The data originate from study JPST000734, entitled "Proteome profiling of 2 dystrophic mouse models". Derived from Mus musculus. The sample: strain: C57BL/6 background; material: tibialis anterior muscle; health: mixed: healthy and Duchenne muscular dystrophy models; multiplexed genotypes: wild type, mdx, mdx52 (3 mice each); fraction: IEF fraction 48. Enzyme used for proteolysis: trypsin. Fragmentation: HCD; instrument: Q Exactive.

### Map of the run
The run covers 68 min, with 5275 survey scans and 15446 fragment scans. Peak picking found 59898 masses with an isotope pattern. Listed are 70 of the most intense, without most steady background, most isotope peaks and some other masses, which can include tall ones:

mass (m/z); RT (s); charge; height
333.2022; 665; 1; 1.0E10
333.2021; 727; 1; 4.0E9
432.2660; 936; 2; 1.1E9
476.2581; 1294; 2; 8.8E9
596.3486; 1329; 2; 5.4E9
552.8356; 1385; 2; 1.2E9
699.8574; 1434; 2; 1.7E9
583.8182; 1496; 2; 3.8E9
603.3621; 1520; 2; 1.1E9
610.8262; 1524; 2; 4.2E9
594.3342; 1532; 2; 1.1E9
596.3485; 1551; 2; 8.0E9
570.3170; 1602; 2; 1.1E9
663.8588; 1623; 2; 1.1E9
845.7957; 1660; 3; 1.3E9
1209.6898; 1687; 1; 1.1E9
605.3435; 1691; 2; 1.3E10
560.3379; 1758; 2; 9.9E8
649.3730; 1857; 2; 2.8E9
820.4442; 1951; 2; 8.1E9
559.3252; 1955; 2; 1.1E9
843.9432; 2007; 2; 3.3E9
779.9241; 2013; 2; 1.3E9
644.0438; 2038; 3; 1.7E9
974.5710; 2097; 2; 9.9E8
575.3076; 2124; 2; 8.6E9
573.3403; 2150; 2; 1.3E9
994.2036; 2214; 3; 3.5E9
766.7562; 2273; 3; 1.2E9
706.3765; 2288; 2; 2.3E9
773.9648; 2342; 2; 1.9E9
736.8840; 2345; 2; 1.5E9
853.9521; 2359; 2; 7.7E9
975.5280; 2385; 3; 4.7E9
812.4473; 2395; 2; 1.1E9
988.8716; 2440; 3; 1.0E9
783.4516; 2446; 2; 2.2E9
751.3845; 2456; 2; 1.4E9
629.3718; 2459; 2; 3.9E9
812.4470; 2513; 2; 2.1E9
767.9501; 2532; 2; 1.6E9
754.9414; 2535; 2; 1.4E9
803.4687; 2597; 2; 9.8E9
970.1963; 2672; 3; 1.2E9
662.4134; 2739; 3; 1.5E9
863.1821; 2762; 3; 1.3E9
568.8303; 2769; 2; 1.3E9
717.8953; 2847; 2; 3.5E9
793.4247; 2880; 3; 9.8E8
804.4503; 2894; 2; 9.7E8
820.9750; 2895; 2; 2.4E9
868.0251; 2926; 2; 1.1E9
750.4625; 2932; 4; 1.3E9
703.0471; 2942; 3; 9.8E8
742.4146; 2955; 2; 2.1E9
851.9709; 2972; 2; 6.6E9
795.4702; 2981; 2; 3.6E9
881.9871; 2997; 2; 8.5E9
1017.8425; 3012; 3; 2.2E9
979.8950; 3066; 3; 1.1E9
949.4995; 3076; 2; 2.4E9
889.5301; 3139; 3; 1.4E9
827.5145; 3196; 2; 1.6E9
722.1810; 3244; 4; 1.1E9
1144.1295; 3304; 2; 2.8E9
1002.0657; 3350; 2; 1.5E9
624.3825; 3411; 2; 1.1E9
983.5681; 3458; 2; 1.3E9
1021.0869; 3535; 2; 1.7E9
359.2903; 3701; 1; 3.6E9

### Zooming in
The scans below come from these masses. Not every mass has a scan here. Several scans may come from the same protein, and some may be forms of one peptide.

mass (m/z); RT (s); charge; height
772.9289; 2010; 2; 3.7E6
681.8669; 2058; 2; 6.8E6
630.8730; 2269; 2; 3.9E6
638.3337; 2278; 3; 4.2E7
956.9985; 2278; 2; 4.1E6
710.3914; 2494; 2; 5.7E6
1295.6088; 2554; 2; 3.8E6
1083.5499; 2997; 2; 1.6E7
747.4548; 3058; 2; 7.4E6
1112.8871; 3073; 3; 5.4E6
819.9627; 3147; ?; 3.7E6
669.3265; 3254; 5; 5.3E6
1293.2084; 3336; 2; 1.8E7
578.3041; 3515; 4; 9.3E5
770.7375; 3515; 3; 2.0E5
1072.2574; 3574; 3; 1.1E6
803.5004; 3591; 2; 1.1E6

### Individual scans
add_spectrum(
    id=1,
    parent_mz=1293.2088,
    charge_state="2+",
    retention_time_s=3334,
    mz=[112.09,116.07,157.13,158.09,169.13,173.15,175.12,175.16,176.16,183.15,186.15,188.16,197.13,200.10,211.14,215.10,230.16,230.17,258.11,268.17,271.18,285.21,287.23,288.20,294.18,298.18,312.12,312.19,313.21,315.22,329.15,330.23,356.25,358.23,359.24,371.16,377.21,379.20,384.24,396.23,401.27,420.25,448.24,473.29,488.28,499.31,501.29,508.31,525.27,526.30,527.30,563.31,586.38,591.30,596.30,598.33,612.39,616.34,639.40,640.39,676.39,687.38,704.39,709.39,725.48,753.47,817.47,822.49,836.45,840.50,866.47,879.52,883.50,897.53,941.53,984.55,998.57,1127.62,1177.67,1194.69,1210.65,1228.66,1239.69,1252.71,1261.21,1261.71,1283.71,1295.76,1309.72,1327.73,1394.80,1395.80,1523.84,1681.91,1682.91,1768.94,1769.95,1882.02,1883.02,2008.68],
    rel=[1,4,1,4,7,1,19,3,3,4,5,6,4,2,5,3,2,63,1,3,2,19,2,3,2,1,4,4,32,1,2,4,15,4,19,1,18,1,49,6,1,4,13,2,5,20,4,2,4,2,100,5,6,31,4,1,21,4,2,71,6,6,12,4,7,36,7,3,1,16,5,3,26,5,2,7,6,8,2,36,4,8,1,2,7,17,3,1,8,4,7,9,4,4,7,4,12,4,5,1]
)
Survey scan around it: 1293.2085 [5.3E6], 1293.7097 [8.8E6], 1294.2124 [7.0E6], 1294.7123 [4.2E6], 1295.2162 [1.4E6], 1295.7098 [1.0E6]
Ions assigned: {"175.12": "y1 +R", "288.20": "y2 +L", "359.24": "y3 +A", "488.28": "y4 +E", "616.34": "y5 +Q", "687.38": "y6 +A", "883.50": "y8 +PV", "984.55": "y9 +T", "1194.69": "y11 +PL", "1394.80": "y13 +TV", "1523.84": "y14 +E", "1681.91": "y16 +GT", "1768.94": "y17 +S", "1882.02": "y18 +L", "941.53": "y18²⁺", "377.21": "b1 +[TMT6plex]-M[Oxidation]", "448.24": "b2 +A", "591.30": "b3 +E[Methyl]", "704.39": "b4 +I", "817.47": "b5 +L", "158.09": "y1-NH3", "271.18": "y2-NH3", "598.33": "y5-H2O", "866.47": "y8-NH3", "1177.67": "y11-NH3", "384.24": "b2-CH4SO", "527.30": "b3-CH4SO", "640.39": "b4-CH4SO", "753.47": "b5-CH4SO", "840.50": "b6-CH4SO", "897.53": "b7-CH4SO", "998.57": "b8-CH4SO", "1127.62": "b9-CH4SO", "1228.66": "b10-CH4SO", "1327.73": "b11-CH4SO", "420.25": "a2", "563.31": "a3", "676.39": "a4", "1261.21": "parent-CH4SO²⁺", "268.17": "internal PVA", "294.18": "internal PLT-H2O", "298.18": "internal TVP", "312.19": "internal PLT", "329.15": "internal AQE", "396.23": "internal PVAQ", "508.31": "internal PLTPV", "525.27": "internal PVAQE", "596.30": "internal PVAQEA", "112.09": "immonium R-NH3", "230.17": "cleaved tag", "1261.71": "parent-CH4SO²⁺ 13C", "1395.80": "y13 13C", "1682.91": "y16 13C", "1883.02": "y18 13C"}
Ranked matches:
- [TMT6plex]-M[Oxidation]AE[Methyl]ILSGTETVPLTPVAQEALR (prob. 0.90)
From: Titin (Ttn, A2ASS6)

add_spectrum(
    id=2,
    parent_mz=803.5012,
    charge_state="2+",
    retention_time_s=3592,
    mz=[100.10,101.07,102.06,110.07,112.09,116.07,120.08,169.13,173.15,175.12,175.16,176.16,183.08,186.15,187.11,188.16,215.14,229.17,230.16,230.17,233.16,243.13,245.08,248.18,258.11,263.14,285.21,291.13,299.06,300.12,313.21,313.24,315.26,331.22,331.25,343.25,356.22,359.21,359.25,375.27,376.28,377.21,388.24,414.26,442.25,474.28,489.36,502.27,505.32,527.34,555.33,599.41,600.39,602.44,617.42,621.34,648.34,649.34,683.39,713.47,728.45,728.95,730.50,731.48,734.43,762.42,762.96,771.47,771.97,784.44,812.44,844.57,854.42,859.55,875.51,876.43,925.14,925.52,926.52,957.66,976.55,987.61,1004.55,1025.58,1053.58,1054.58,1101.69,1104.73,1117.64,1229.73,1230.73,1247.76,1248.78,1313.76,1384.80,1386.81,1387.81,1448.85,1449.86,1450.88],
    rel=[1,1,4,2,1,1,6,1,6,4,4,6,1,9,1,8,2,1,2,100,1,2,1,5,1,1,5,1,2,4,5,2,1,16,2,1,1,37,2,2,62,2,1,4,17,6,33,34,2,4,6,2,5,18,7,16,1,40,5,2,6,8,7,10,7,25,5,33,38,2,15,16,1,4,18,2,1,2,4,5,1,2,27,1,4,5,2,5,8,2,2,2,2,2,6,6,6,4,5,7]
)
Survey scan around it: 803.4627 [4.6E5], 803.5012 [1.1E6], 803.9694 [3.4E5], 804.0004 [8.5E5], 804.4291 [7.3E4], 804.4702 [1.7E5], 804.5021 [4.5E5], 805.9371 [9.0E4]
Ions assigned: {"376.28": "y1 +K[TMT6plex]", "489.36": "y2 +L", "602.44": "y3 +I", "731.48": "y4 +E", "844.57": "y5 +L", "957.66": "y6 +I", "1104.73": "y7 +F", "359.21": "b1 +[TMT6plex]-E", "502.27": "b2 +E[Methyl]", "649.34": "b3 +F", "762.42": "b4 +I", "875.51": "b5 +L", "1004.55": "b6 +E", "1117.64": "b7 +I", "1230.73": "b8 +L", "359.25": "y1-NH3", "713.47": "y4-H2O", "331.22": "a1", "474.28": "a2", "621.34": "a3", "734.43": "a4", "976.55": "a6", "215.14": "internal LE-CO", "243.13": "internal LE", "263.14": "internal E[Methyl]F-CO", "291.13": "internal E[Methyl]F", "356.22": "internal ILE", "102.06": "immonium E", "120.08": "immonium F", "230.17": "cleaved tag"}
Ranked matches:
- [TMT6plex]-EE[Methyl]FILEILK[TMT6plex] (prob. 0.90)
From: Titin (Ttn, A2ASS6)

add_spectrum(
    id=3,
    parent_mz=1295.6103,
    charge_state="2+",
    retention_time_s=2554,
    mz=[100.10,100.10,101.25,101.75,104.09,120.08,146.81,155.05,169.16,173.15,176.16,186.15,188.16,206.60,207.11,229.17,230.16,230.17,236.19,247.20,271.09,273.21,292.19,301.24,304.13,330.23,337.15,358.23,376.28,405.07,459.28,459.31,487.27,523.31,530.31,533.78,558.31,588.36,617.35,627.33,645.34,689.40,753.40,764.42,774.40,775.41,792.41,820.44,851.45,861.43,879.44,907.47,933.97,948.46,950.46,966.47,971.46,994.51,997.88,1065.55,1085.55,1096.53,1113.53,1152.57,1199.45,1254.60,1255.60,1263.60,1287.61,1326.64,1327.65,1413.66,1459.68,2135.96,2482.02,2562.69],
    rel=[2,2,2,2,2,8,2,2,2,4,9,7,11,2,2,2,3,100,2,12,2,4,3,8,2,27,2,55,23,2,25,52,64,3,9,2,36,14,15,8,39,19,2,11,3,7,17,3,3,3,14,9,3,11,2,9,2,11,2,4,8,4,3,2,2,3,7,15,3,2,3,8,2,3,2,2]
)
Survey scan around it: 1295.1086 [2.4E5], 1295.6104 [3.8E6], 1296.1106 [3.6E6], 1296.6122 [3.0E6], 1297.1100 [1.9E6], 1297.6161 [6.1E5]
Ions assigned: {"376.28": "y1 +K[TMT6plex]", "523.31": "y2 +M[Oxidation]", "753.40": "y4 +TE", "971.46": "y6 +SM", "358.23": "b1 +[TMT6plex]-Q", "487.27": "b2 +E", "558.31": "b3 +A", "645.34": "b4 +S", "792.41": "b5 +F", "879.44": "b6 +S", "966.47": "b7 +S", "1113.53": "b8 +F", "1287.61": "b10 +SS", "459.31": "y2-CH4SO", "588.36": "y3-CH4SO", "689.40": "y4-CH4SO", "820.44": "y5-CH4SO", "907.47": "y6-CH4SO", "994.51": "y7-CH4SO", "1065.55": "y8-CH4SO", "1152.57": "y9-CH4SO", "1326.64": "y11-CH4SO", "627.33": "b4-H2O", "774.40": "b5-H2O", "861.43": "b6-H2O", "948.46": "b7-H2O", "330.23": "a1", "459.28": "a2", "530.31": "a3", "617.35": "a4", "764.42": "a5", "851.45": "a6", "1085.55": "a8", "1263.60": "parent-CH4SO²⁺", "120.08": "immonium F", "230.17": "cleaved tag", "1327.65": "y11-CH4SO 13C"}
Ranked matches:
- [TMT6plex]-QEASFSSFSSSSASSMTEM[Oxidation]K[TMT6plex] (prob. 0.99)
From: Titin (Ttn, A2ASS6)

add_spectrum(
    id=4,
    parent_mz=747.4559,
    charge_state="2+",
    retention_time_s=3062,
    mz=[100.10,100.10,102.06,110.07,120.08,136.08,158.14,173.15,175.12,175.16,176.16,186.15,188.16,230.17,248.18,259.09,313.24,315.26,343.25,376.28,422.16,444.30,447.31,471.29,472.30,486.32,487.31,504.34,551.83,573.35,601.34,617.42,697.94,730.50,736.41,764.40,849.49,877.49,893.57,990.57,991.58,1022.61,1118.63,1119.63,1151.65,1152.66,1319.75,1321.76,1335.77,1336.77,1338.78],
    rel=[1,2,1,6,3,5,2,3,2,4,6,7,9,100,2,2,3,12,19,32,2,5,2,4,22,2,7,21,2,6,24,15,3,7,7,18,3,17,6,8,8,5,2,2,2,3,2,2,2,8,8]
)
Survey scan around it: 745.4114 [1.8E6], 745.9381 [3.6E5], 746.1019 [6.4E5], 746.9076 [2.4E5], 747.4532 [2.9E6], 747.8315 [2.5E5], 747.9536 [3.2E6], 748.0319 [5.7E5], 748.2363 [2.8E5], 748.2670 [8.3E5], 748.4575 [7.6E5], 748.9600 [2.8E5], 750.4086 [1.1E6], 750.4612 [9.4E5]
Ions assigned: {"376.28": "y1 +K[TMT6plex]", "504.34": "y2 +Q", "617.42": "y3 +I", "730.50": "y4 +L", "893.57": "y5 +Y", "1022.61": "y6 +E", "1151.65": "y7 +E", "343.25": "b1 +[TMT6plex]-L", "472.30": "b2 +E", "601.34": "b3 +E", "764.40": "b4 +Y", "877.49": "b5 +L", "990.57": "b6 +I", "1118.63": "b7 +Q", "486.32": "y2-H2O", "487.31": "y2-NH3", "315.26": "a1", "444.30": "a2", "573.35": "a3", "736.41": "a4", "849.49": "a5", "259.09": "internal EE", "422.16": "internal EEY", "102.06": "immonium E", "136.08": "immonium Y", "230.17": "cleaved tag", "991.58": "b6 13C", "1119.63": "b7 13C"}
Ranked matches:
- [TMT6plex]-LEEYLIQK[TMT6plex] (prob. 0.99)
From: Ankyrin repeat and LEM domain-containing protein 2 (Ankle2, Q6P1H6)

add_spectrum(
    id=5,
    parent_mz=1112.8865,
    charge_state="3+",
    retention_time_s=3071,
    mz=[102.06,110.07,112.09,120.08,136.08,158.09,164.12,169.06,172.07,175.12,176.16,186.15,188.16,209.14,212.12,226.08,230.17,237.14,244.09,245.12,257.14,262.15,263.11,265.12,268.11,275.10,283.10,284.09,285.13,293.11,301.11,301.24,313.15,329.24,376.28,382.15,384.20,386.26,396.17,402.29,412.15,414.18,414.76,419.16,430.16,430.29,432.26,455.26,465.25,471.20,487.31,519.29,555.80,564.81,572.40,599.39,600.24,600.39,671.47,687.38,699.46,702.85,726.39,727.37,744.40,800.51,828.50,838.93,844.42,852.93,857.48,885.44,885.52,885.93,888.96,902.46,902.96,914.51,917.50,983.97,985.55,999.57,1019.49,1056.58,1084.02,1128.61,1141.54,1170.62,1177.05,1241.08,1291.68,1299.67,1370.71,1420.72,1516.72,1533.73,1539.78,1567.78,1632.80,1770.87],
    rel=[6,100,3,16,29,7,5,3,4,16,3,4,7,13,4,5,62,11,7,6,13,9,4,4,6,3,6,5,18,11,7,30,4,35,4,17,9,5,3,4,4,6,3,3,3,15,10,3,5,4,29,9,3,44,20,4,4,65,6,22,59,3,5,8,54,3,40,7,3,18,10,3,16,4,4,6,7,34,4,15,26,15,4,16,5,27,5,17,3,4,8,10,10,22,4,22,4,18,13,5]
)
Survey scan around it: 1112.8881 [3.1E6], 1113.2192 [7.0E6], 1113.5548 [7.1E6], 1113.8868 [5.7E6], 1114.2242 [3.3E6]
Ions assigned: {"175.12": "y1 +R", "262.15": "y2 +S", "432.26": "y4 +GI", "519.29": "y5 +S", "687.38": "y7 +PA", "744.40": "y8 +G", "857.48": "y9 +I", "914.51": "y10 +G", "985.55": "y11 +A", "1056.58": "y12 +A", "1170.62": "y13 +N", "1299.67": "y14 +E", "1370.71": "y15 +A", "1533.73": "y16 +M[Dioxidation]", "1632.80": "y17 +V", "885.44": "y18²⁺ +H", "329.24": "b1 +[TMT6plex]-V", "430.29": "b2 +T", "487.31": "b3 +G", "600.39": "b4 +L", "699.46": "b5 +V", "828.50": "b6 +E", "885.52": "b7 +G", "999.57": "b8 +N", "1128.61": "b9 +E", "1291.68": "b10 +Y", "1420.72": "b11 +E", "1567.78": "b12 +F", "852.93": "b13²⁺ +H", "902.46": "b14²⁺ +V", "983.97": "b15²⁺ +M[Dioxidation]", "1019.49": "b16²⁺ +A", "1084.02": "b17²⁺ +E", "158.09": "y1-NH3", "245.12": "y2-NH3", "726.39": "y8-H2O", "727.37": "y8-NH3", "844.42": "b13-NH3²⁺", "301.24": "a1", "402.29": "a2", "572.40": "a4", "671.47": "a5", "800.51": "a6", "1539.78": "a12", "172.07": "internal GN", "209.14": "internal HV-CO", "226.08": "internal NE-H2O", "237.14": "internal HV", "244.09": "internal NE", "257.14": "internal FH-CO", "263.11": "internal VM[Dioxidation]", "265.12": "internal EY-CO", "275.10": "internal EY-H2O", "283.10": "internal EGN-H2O", "285.13": "internal FH", "293.11": "internal EY", "301.11": "internal EGN", "313.15": "internal GPAS", "384.20": "internal FHV", "396.17": "internal EFH-H2O", "414.18": "internal EFH", "430.16": "internal EGNE", "471.20": "internal HVM[Dioxidation]A", "102.06": "immonium E", "110.07": "immonium H", "112.09": "immonium R-NH3", "120.08": "immonium F", "136.08": "immonium Y", "230.17": "cleaved tag", "885.93": "y18²⁺ 13C", "902.96": "b14²⁺ 13C"}
Ranked matches:
- [TMT6plex]-VTGLVEGNEYEFHVM[Dioxidation]AENAAGIGPASGISR (prob. 0.90)
From: Titin (Ttn, A2ASS6)

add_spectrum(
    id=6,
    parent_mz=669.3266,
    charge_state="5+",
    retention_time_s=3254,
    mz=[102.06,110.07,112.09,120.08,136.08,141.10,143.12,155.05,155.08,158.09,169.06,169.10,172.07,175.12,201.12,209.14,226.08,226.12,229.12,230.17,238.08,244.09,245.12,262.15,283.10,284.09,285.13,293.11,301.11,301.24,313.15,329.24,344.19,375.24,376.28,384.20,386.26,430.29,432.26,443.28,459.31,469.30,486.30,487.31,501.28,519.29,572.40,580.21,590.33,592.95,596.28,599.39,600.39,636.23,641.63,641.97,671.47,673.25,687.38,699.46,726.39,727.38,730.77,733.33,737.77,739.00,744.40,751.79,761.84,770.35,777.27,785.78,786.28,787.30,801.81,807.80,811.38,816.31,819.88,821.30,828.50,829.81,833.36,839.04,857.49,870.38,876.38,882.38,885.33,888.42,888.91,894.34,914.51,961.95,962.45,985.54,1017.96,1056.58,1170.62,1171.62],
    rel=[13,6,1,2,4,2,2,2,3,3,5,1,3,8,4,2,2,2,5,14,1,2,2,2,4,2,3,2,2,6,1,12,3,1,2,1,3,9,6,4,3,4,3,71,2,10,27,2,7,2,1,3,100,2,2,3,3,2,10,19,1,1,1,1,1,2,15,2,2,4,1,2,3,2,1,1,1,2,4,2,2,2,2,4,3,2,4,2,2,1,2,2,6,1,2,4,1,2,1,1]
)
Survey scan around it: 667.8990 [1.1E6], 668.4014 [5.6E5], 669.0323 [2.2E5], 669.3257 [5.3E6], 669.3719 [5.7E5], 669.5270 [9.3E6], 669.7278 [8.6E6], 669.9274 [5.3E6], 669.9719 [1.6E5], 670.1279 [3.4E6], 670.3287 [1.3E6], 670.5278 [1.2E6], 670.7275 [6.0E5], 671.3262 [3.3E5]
Compared with scan 5, the neutral mass is about 5.96 Da heavier. Shared peaks include that scan's y5, y7, y8, y9, y10, y11, y12 and y13. Moved by the same mass, divided by the ion's charge: that scan's y18²⁺ to 888.42.
Ions assigned: {"175.12": "y1 +R", "262.15": "y2 +S", "375.24": "y3 +I", "432.26": "y4 +G", "519.29": "y5 +S", "590.33": "y6 +A", "687.38": "y7 +P", "344.19": "y7²⁺", "744.40": "y8 +G", "857.49": "y9 +I", "914.51": "y10 +G", "985.54": "y11 +A", "1056.58": "y12 +A", "1170.62": "y13 +N", "770.35": "y16²⁺ +MAE[Cation:Ca]", "819.88": "y17²⁺ +V", "888.42": "y18²⁺ +H", "961.95": "y19²⁺ +F", "641.63": "y19³⁺", "739.00": "y21³⁺ +YE", "839.04": "y24³⁺ +GNE", "329.24": "b1 +[TMT6plex]-V", "430.29": "b2 +T", "487.31": "b3 +G", "600.39": "b4 +L", "699.46": "b5 +V", "828.50": "b6 +E", "158.09": "y1-NH3", "245.12": "y2-NH3", "501.28": "y5-H2O", "726.39": "y8-H2O", "727.38": "y8-NH3", "761.84": "y16-NH3²⁺", "1017.96": "y20-NH3²⁺", "469.30": "b3-H2O", "301.24": "a1", "459.31": "a3", "572.40": "a4", "671.47": "a5", "141.10": "internal PA-CO", "155.08": "internal GP", "169.10": "internal PA", "172.07": "internal GN", "201.12": "internal IS", "226.08": "internal NE-H2O", "226.12": "internal GPA", "229.12": "internal VE", "244.09": "internal NE", "283.10": "internal EGN-H2O", "285.13": "internal FH", "293.11": "internal EY", "301.11": "internal EGN", "313.15": "internal GPAS", "384.20": "internal FHV", "102.06": "immonium E", "110.07": "immonium H", "112.09": "immonium R-NH3", "120.08": "immonium F", "136.08": "immonium Y", "230.17": "cleaved tag", "641.97": "y19³⁺ 13C", "888.91": "y18²⁺ 13C", "962.45": "y19²⁺ 13C", "1171.62": "y13 13C"}
Ranked matches:
- [TMT6plex]-VTGLVEGNEYEFHVMAENAAGIGPASGISR and a calcium ion in place of two protons (+37.947 Da), position not fixed by the fragments (prob. 0.90)
From: Titin (Ttn, A2ASS6)

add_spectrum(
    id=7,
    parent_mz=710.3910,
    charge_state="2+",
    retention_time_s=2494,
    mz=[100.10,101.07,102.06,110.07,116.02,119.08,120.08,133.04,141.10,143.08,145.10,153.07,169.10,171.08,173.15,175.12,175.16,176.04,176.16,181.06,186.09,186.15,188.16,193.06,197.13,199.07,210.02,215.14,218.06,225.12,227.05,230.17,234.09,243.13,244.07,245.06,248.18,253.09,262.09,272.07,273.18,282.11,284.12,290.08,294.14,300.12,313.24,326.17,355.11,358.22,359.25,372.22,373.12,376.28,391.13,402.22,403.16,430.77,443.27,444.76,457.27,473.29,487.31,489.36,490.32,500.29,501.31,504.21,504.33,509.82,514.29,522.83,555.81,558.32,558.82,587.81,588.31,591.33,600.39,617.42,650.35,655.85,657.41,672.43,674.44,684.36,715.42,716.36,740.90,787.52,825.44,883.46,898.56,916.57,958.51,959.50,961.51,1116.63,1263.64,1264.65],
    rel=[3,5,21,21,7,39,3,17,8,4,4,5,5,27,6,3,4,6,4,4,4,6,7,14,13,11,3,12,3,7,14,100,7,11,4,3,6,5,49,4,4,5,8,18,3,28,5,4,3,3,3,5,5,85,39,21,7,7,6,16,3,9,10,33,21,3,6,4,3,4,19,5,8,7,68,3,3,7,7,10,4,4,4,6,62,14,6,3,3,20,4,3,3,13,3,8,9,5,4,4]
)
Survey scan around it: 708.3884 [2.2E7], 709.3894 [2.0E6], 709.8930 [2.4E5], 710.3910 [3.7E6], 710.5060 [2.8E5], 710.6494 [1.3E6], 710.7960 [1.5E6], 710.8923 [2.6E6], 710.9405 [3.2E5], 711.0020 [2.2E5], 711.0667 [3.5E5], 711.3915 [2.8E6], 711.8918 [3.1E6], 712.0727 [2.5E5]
Ions assigned: {"376.28": "y1 +K[TMT6plex]", "489.36": "y2 +L", "617.42": "y3 +Q", "674.44": "y4 +G", "787.52": "y5 +I", "916.57": "y6 +E", "262.09": "b2 +TC[Carbamidomethyl]", "391.13": "b3 +E", "504.21": "b4 +I", "359.25": "y1-NH3", "600.39": "y3-NH3", "657.41": "y4-NH3", "898.56": "y6-H2O", "244.07": "b2-H2O", "373.12": "b3-H2O", "234.09": "a2", "403.16": "internal C[Carbamidomethyl]EI", "101.07": "immonium Q", "102.06": "immonium E", "133.04": "immonium C(cam)", "230.17": "cleaved tag"}
Ranked matches:
- TC[Carbamidomethyl]EIEIGQLK[TMT6plex] (prob. 0.99)
From: Titin (Ttn, A2ASS6)

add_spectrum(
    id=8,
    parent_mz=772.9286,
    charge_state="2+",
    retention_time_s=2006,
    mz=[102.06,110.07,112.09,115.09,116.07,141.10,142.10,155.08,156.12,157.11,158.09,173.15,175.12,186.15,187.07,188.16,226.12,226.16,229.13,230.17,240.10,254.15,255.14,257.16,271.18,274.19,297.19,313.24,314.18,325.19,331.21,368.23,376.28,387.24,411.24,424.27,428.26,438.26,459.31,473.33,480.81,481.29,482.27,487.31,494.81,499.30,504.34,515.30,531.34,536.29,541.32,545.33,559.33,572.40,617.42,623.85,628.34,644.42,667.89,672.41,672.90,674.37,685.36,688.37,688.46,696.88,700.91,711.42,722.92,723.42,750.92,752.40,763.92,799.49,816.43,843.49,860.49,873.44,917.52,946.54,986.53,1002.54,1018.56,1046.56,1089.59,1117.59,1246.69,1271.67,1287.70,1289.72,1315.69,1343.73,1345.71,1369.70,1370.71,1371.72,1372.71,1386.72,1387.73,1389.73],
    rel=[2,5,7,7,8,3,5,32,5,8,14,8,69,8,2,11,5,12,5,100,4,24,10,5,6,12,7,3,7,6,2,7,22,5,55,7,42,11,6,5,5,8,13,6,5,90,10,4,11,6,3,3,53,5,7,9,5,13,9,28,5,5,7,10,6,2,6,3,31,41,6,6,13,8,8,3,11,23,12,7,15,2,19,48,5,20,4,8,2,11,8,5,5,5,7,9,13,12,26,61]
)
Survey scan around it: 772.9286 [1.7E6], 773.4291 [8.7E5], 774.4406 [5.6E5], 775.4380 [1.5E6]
Ions assigned: {"175.12": "y1 +R", "274.19": "y2 +V", "331.21": "y3 +G", "428.26": "y4 +P", "499.30": "y5 +A", "628.34": "y6 +E", "685.36": "y7 +G", "873.44": "y9 +TS", "986.53": "y10 +L", "559.33": "b2 +[TMT6plex]-TK[Succinyl]", "672.41": "b3 +L", "860.49": "b5 +TS", "917.52": "b6 +G", "1046.56": "b7 +E", "1117.59": "b8 +A", "1271.67": "b10 +PG", "157.11": "y1-H2O", "158.09": "y1-NH3", "257.16": "y2-NH3", "314.18": "y3-NH3", "411.24": "y4-NH3", "482.27": "y5-NH3", "541.32": "b2-H2O", "531.34": "a2", "644.42": "a3", "1018.56": "a7", "763.92": "parent-H2O²⁺", "155.08": "internal PG", "187.07": "internal GE", "226.12": "internal APG", "254.15": "internal PGV", "325.19": "internal APGV", "102.06": "immonium E", "112.09": "immonium R-NH3", "230.17": "cleaved tag"}
Ranked matches:
- [TMT6plex]-TK[Succinyl]LTSGEAPGVR (prob. 0.90)
From: Titin (Ttn, A2ASS6)

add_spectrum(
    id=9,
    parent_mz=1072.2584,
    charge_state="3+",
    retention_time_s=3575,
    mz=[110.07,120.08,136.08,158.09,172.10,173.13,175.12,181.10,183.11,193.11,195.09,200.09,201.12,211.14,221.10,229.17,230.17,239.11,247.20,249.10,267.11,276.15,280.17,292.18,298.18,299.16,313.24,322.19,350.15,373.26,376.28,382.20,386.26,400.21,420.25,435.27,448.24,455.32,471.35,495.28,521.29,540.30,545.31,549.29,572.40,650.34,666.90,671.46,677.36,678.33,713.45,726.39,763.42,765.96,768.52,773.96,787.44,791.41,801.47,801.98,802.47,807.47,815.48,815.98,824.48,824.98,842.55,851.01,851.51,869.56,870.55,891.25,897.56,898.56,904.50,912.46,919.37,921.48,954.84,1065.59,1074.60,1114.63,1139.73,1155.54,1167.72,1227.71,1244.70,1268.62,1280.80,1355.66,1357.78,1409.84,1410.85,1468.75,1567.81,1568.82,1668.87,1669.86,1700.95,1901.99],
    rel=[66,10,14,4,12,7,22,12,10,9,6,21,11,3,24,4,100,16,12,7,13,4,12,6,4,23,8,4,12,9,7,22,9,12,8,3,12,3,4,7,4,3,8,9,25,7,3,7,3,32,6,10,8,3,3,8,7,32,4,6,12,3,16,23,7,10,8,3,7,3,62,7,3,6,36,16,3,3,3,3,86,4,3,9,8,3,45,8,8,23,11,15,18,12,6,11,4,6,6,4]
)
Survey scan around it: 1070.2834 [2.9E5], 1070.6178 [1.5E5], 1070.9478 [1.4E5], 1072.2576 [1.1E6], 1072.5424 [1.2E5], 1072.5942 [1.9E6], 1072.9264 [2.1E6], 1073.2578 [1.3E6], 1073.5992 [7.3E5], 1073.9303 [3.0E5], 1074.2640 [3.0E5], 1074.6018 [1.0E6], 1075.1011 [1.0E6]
Ions assigned: {"175.12": "y1 +R", "322.19": "y2 +F", "435.27": "y3 +L", "726.39": "y5 +QY", "912.46": "y7 +GE", "1155.54": "y9 +NE", "1268.62": "y10 +L", "1355.66": "y11 +S", "678.33": "y11²⁺", "1468.75": "y12 +I", "1567.81": "y13 +V", "1668.87": "y14 +T", "870.55": "b5", "1167.72": "b8 +PTV", "1280.80": "b9 +L", "1409.84": "b10 +E", "773.96": "b11²⁺ +H", "824.48": "b12²⁺ +T", "158.09": "y1-NH3", "815.48": "b12-H2O²⁺", "815.98": "b12-NH3²⁺", "842.55": "a5", "1139.73": "a8", "280.17": "internal PTV-H2O", "298.18": "internal PTV", "540.30": "internal TLK[Succinyl]P", "677.36": "internal PTVLEH", "110.07": "immonium H", "120.08": "immonium F", "136.08": "immonium Y", "230.17": "cleaved tag", "824.98": "b12²⁺ 13C", "1410.85": "b10 13C", "1568.82": "y13 13C", "1669.86": "y14 13C"}
Ranked matches:
- [TMT6plex]-VVTLK[Succinyl]PTVLEHTVISLNEGEQYLFR (prob. 0.50)
- anything else (prob. 0.50)
From: Titin (Ttn, A2ASS6), if the peptide is right

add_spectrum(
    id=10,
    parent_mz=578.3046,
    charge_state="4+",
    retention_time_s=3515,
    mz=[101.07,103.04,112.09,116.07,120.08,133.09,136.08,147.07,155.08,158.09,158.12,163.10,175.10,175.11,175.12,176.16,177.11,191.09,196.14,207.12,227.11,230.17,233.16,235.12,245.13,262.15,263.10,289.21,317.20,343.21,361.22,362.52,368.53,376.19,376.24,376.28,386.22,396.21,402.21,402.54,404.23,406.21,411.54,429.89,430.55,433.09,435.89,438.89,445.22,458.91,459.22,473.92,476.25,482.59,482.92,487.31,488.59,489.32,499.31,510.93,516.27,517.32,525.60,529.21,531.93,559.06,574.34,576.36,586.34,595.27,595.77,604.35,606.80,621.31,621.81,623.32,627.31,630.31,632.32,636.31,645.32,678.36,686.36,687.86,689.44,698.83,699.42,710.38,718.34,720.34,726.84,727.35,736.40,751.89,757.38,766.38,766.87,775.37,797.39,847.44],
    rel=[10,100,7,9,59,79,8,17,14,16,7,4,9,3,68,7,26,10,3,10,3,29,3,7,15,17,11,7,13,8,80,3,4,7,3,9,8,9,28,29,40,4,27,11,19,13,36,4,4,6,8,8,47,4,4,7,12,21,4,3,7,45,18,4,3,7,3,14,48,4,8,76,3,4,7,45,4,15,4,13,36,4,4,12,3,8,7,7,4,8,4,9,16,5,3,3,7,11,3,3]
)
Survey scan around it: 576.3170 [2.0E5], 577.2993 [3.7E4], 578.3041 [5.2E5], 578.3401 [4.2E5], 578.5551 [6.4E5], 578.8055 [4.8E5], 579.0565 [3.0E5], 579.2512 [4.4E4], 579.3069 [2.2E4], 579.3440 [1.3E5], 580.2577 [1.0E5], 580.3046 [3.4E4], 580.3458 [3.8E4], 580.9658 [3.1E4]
Ions assigned: {"175.12": "y1 +R", "262.15": "y2 +S", "361.22": "y3 +V", "476.25": "y4 +D", "623.32": "y5 +F", "736.40": "y6 +I", "797.39": "y14²⁺", "317.20": "b1 +[TMT6plex]-S", "404.23": "b2 +S", "517.32": "b3 +I", "604.35": "b4 +S", "158.09": "y1-NH3", "245.13": "y2-NH3", "343.21": "y3-H2O", "459.22": "y4-NH3", "847.44": "y7-NH3", "386.22": "b2-H2O", "499.31": "b3-H2O", "586.34": "b4-H2O", "699.42": "b5-H2O", "289.21": "a1", "376.24": "a2", "489.32": "a3", "576.36": "a4", "155.08": "internal PG", "263.10": "internal FD", "376.19": "internal IFD", "101.07": "immonium Q", "112.09": "immonium R-NH3", "120.08": "immonium F", "230.17": "cleaved tag"}
Ranked matches:
- [TMT6plex]-SSISIPGPPETLQIFDVSR plus a potassium ion in place of a proton (+37.956 Da), site not determined (prob. 0.90)
From: Titin (Ttn, A2ASS6)

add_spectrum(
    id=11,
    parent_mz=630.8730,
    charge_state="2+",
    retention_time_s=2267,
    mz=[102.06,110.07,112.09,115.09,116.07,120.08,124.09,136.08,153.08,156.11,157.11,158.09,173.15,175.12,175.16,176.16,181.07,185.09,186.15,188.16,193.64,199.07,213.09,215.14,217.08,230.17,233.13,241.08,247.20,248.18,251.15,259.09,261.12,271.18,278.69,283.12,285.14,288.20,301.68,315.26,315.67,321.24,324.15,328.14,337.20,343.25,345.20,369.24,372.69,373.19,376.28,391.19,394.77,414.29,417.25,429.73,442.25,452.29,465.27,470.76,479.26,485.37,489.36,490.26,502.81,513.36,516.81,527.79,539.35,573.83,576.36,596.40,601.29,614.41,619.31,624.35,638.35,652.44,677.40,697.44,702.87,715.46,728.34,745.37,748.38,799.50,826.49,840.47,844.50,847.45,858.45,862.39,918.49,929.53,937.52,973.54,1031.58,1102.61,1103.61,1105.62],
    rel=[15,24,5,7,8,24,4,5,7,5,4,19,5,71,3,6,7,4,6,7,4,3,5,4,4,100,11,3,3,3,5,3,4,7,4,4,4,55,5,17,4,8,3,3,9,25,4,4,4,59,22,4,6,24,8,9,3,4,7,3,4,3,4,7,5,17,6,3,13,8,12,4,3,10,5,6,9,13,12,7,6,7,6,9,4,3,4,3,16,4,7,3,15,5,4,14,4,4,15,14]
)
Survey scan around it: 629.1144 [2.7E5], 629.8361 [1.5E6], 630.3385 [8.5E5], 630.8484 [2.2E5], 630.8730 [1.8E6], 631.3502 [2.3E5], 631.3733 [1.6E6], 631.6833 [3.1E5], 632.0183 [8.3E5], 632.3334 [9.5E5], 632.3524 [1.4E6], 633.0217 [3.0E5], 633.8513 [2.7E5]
Ions assigned: {"175.12": "y1 +R", "288.20": "y2 +I", "417.25": "y3 +E", "748.38": "y6 +TTE", "847.45": "y7 +V", "918.49": "y8 +A", "343.25": "b1 +[TMT6plex]-I", "414.29": "b2 +A", "513.36": "b3 +V", "614.41": "b4 +T", "715.46": "b5 +T", "844.50": "b6 +E", "973.54": "b7 +E", "157.11": "y1-H2O", "158.09": "y1-NH3", "271.18": "y2-NH3", "596.40": "b4-H2O", "697.44": "b5-H2O", "826.49": "b6-H2O", "315.26": "a1", "485.37": "a3", "102.06": "immonium E", "112.09": "immonium R-NH3", "230.17": "cleaved tag"}
Ranked matches:
- [TMT6plex]-IAVTTEEIR (prob. 0.99)
From: Titin (Ttn, A2ASS6)

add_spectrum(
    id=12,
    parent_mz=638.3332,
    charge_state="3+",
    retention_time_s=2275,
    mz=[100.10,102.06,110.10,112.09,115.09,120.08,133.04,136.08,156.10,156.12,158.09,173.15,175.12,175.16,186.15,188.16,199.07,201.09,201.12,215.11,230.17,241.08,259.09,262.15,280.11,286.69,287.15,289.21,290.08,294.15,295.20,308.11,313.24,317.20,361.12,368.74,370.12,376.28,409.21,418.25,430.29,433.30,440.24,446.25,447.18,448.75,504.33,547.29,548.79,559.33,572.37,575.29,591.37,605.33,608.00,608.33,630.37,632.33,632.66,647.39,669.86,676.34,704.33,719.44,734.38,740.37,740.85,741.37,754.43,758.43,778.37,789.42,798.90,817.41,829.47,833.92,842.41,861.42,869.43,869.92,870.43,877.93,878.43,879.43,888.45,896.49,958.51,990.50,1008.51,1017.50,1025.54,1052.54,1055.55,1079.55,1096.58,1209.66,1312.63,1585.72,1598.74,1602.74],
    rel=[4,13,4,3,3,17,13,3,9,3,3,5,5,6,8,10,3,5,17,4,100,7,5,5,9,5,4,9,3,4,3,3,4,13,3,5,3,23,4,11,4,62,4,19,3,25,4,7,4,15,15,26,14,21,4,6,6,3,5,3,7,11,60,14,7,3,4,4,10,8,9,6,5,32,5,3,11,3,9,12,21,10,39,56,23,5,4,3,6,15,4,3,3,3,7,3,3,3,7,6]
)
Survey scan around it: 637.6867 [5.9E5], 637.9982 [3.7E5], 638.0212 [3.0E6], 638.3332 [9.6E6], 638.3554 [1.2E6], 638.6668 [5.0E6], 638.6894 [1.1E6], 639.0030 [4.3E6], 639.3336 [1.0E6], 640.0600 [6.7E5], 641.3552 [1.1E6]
Ions assigned: {"175.12": "y1 +R", "1209.66": "y8", "605.33": "y8²⁺", "669.86": "y9²⁺ +E", "734.38": "y10²⁺ +E", "798.90": "y11²⁺ +E", "317.20": "b1 +[TMT6plex]-S", "446.25": "b2 +E", "575.29": "b3 +E", "704.33": "b4 +E", "158.09": "y1-NH3", "289.21": "a1", "418.25": "a2", "547.29": "a3", "676.34": "a4", "632.33": "parent-H2O³⁺", "632.66": "parent-NH3³⁺", "102.06": "immonium E", "112.09": "immonium R-NH3", "120.08": "immonium F", "230.17": "cleaved tag"}
Ranked matches:
- [TMT6plex]-SEEEAK[TMT6plex]FPTM[Oxidation]NR (prob. 0.90)
From: Protein kinase C delta type (Prkcd, P28867)

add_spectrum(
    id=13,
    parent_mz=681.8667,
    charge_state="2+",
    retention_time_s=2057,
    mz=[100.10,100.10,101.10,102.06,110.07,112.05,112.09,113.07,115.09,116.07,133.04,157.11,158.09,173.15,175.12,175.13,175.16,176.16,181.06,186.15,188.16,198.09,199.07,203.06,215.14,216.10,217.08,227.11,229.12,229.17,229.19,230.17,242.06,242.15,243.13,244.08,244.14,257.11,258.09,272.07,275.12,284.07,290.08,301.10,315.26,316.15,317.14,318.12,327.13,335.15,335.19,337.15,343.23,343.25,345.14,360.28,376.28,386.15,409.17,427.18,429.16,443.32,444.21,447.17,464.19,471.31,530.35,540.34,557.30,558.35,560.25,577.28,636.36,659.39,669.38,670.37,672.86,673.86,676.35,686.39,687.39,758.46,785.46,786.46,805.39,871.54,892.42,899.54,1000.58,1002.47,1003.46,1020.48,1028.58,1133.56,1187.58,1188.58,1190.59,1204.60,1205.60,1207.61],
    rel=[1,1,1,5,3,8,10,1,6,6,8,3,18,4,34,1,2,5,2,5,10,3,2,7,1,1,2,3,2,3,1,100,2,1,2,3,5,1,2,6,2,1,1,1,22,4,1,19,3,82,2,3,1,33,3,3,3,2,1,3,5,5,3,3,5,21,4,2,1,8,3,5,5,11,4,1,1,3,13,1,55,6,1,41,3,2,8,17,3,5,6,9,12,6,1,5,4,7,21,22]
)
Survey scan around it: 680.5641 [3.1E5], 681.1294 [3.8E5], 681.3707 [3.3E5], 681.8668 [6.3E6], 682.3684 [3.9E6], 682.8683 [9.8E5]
Ions assigned: {"175.12": "y1 +R", "335.15": "y2 +C[Carbamidomethyl]", "464.19": "y3 +E", "577.28": "y4 +I", "676.35": "y5 +V", "805.39": "y6 +E", "892.42": "y7 +S", "1020.48": "y8 +Q", "343.25": "b1 +[TMT6plex]-L", "471.31": "b2 +Q", "558.35": "b3 +S", "687.39": "b4 +E", "786.46": "b5 +V", "899.54": "b6 +I", "1028.58": "b7 +E", "157.11": "y1-H2O", "158.09": "y1-NH3", "317.14": "y2-H2O", "318.12": "y2-NH3", "447.17": "y3-NH3", "560.25": "y4-NH3", "1002.47": "y8-H2O", "1003.46": "y8-NH3", "540.34": "b3-H2O", "669.38": "b4-H2O", "670.37": "b4-NH3", "315.26": "a1", "443.32": "a2", "530.35": "a3", "659.39": "a4", "758.46": "a5", "871.54": "a6", "1000.58": "a7", "672.86": "parent-H2O²⁺", "198.09": "internal QS-H2O", "199.07": "internal SE-H2O", "215.14": "internal IE-CO", "216.10": "internal QS", "217.08": "internal SE", "229.12": "internal EV", "243.13": "internal IE", "272.07": "internal EC[Carbamidomethyl]-H2O", "290.08": "internal EC[Carbamidomethyl]", "316.15": "internal SEV", "327.13": "internal QSE-H2O", "345.14": "internal QSE", "444.21": "internal QSEV", "102.06": "immonium E", "112.09": "immonium R-NH3", "133.04": "immonium C(cam)", "230.17": "cleaved tag"}
Ranked matches:
- [TMT6plex]-LQSEVIEC[Carbamidomethyl]R (prob. 0.99)
From: Titin (Ttn, A2ASS6)

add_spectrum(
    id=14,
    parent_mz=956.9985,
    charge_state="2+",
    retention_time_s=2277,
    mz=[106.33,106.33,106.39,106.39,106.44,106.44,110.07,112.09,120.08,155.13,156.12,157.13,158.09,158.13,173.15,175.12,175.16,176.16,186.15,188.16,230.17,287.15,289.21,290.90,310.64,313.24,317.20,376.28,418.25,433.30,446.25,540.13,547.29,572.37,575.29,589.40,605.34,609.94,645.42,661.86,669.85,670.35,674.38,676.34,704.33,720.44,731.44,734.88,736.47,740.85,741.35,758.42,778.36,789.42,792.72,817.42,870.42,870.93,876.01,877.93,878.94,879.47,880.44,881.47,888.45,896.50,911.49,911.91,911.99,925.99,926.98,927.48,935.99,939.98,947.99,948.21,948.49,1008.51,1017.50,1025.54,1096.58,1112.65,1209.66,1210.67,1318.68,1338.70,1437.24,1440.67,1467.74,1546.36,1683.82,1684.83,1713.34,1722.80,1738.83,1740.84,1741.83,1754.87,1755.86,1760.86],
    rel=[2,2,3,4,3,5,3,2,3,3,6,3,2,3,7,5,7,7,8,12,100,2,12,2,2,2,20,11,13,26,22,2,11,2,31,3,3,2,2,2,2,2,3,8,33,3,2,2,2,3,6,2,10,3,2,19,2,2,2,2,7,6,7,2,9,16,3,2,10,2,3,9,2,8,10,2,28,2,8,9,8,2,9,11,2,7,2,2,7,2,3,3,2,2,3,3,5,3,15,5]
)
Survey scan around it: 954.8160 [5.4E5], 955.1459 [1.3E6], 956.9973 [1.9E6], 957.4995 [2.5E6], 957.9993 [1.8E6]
The same neutral mass as scan 12, in a different charge state and at about the same time. Recurring here: that scan's b1, b2, b3, b4, y1, y8, y8²⁺ and y9²⁺.
Ions assigned: {"175.12": "y1 +R", "1209.66": "y8", "605.34": "y8²⁺", "1338.70": "y9 +E", "669.85": "y9²⁺", "1467.74": "y10 +E", "317.20": "b1 +[TMT6plex]-S", "446.25": "b2 +E", "575.29": "b3 +E", "704.33": "b4 +E", "158.09": "y1-NH3", "289.21": "a1", "418.25": "a2", "547.29": "a3", "676.34": "a4", "947.99": "parent-H2O²⁺", "948.49": "parent-NH3²⁺", "112.09": "immonium R-NH3", "120.08": "immonium F", "230.17": "cleaved tag", "670.35": "y9²⁺ 13C", "1210.67": "y8 13C"}
Ranked matches:
- [TMT6plex]-SEEEAK[TMT6plex]FPTM[Oxidation]NR (prob. 0.90)
From: Protein kinase C delta type (Prkcd, P28867)

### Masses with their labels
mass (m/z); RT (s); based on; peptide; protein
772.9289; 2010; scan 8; [TMT6plex]-TK[Succinyl]LTSGEAPGVR; Ttn
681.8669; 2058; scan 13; [TMT6plex]-LQSEVIEC[Carbamidomethyl]R; Ttn
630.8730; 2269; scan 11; [TMT6plex]-IAVTTEEIR; Ttn
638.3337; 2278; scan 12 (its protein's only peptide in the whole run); [TMT6plex]-SEEEAK[TMT6plex]FPTM[Oxidation]NR; Prkcd (rests on one peptide)
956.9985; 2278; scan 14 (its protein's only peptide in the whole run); [TMT6plex]-SEEEAK[TMT6plex]FPTM[Oxidation]NR; Prkcd (rests on one peptide)
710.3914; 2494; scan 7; TC[Carbamidomethyl]EIEIGQLK[TMT6plex]; Ttn
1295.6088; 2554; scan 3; [TMT6plex]-QEASFSSFSSSSASSMTEM[Oxidation]K[TMT6plex]; Ttn
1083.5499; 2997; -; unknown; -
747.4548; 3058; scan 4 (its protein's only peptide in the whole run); [TMT6plex]-LEEYLIQK[TMT6plex]; Ankle2 (rests on one peptide)
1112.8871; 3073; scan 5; [TMT6plex]-VTGLVEGNEYEFHVM[Dioxidation]AENAAGIGPASGISR; Ttn
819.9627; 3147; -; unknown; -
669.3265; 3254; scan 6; [TMT6plex]-VTGLVEGNEYEFHVMAENAAGIGPASGISR and a calcium ion in place of two protons (+37.947 Da), position not fixed by the fragments; Ttn
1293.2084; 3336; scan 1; [TMT6plex]-M[Oxidation]AE[Methyl]ILSGTETVPLTPVAQEALR; Ttn
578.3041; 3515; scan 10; [TMT6plex]-SSISIPGPPETLQIFDVSR with a potassium ion in place of a proton (+37.956 Da) (unlocalised); Ttn
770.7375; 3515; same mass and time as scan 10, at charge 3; [TMT6plex]-SSISIPGPPETLQIFDVSR with a potassium ion in place of a proton (+37.956 Da); the site is not settled; Ttn
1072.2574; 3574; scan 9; [TMT6plex]-VVTLK[Succinyl]PTVLEHTVISLNEGEQYLFR (uncertain); Ttn, if the peptide is right
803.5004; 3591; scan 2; [TMT6plex]-EE[Methyl]FILEILK[TMT6plex]; Ttn

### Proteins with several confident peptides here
- Scans 1, 2, 3, 5, 6, 7, 8, 10, 11 and 13: 9 peptides of Titin (Ttn, A2ASS6). These scans cover residues 29306-29315, 30003-30032, 31707-31734, 32314-32325, 32661-32669, 33703-33724, 34694-34702 and 35049-35068 of its 35213 residues. Scan 9 may belong here too.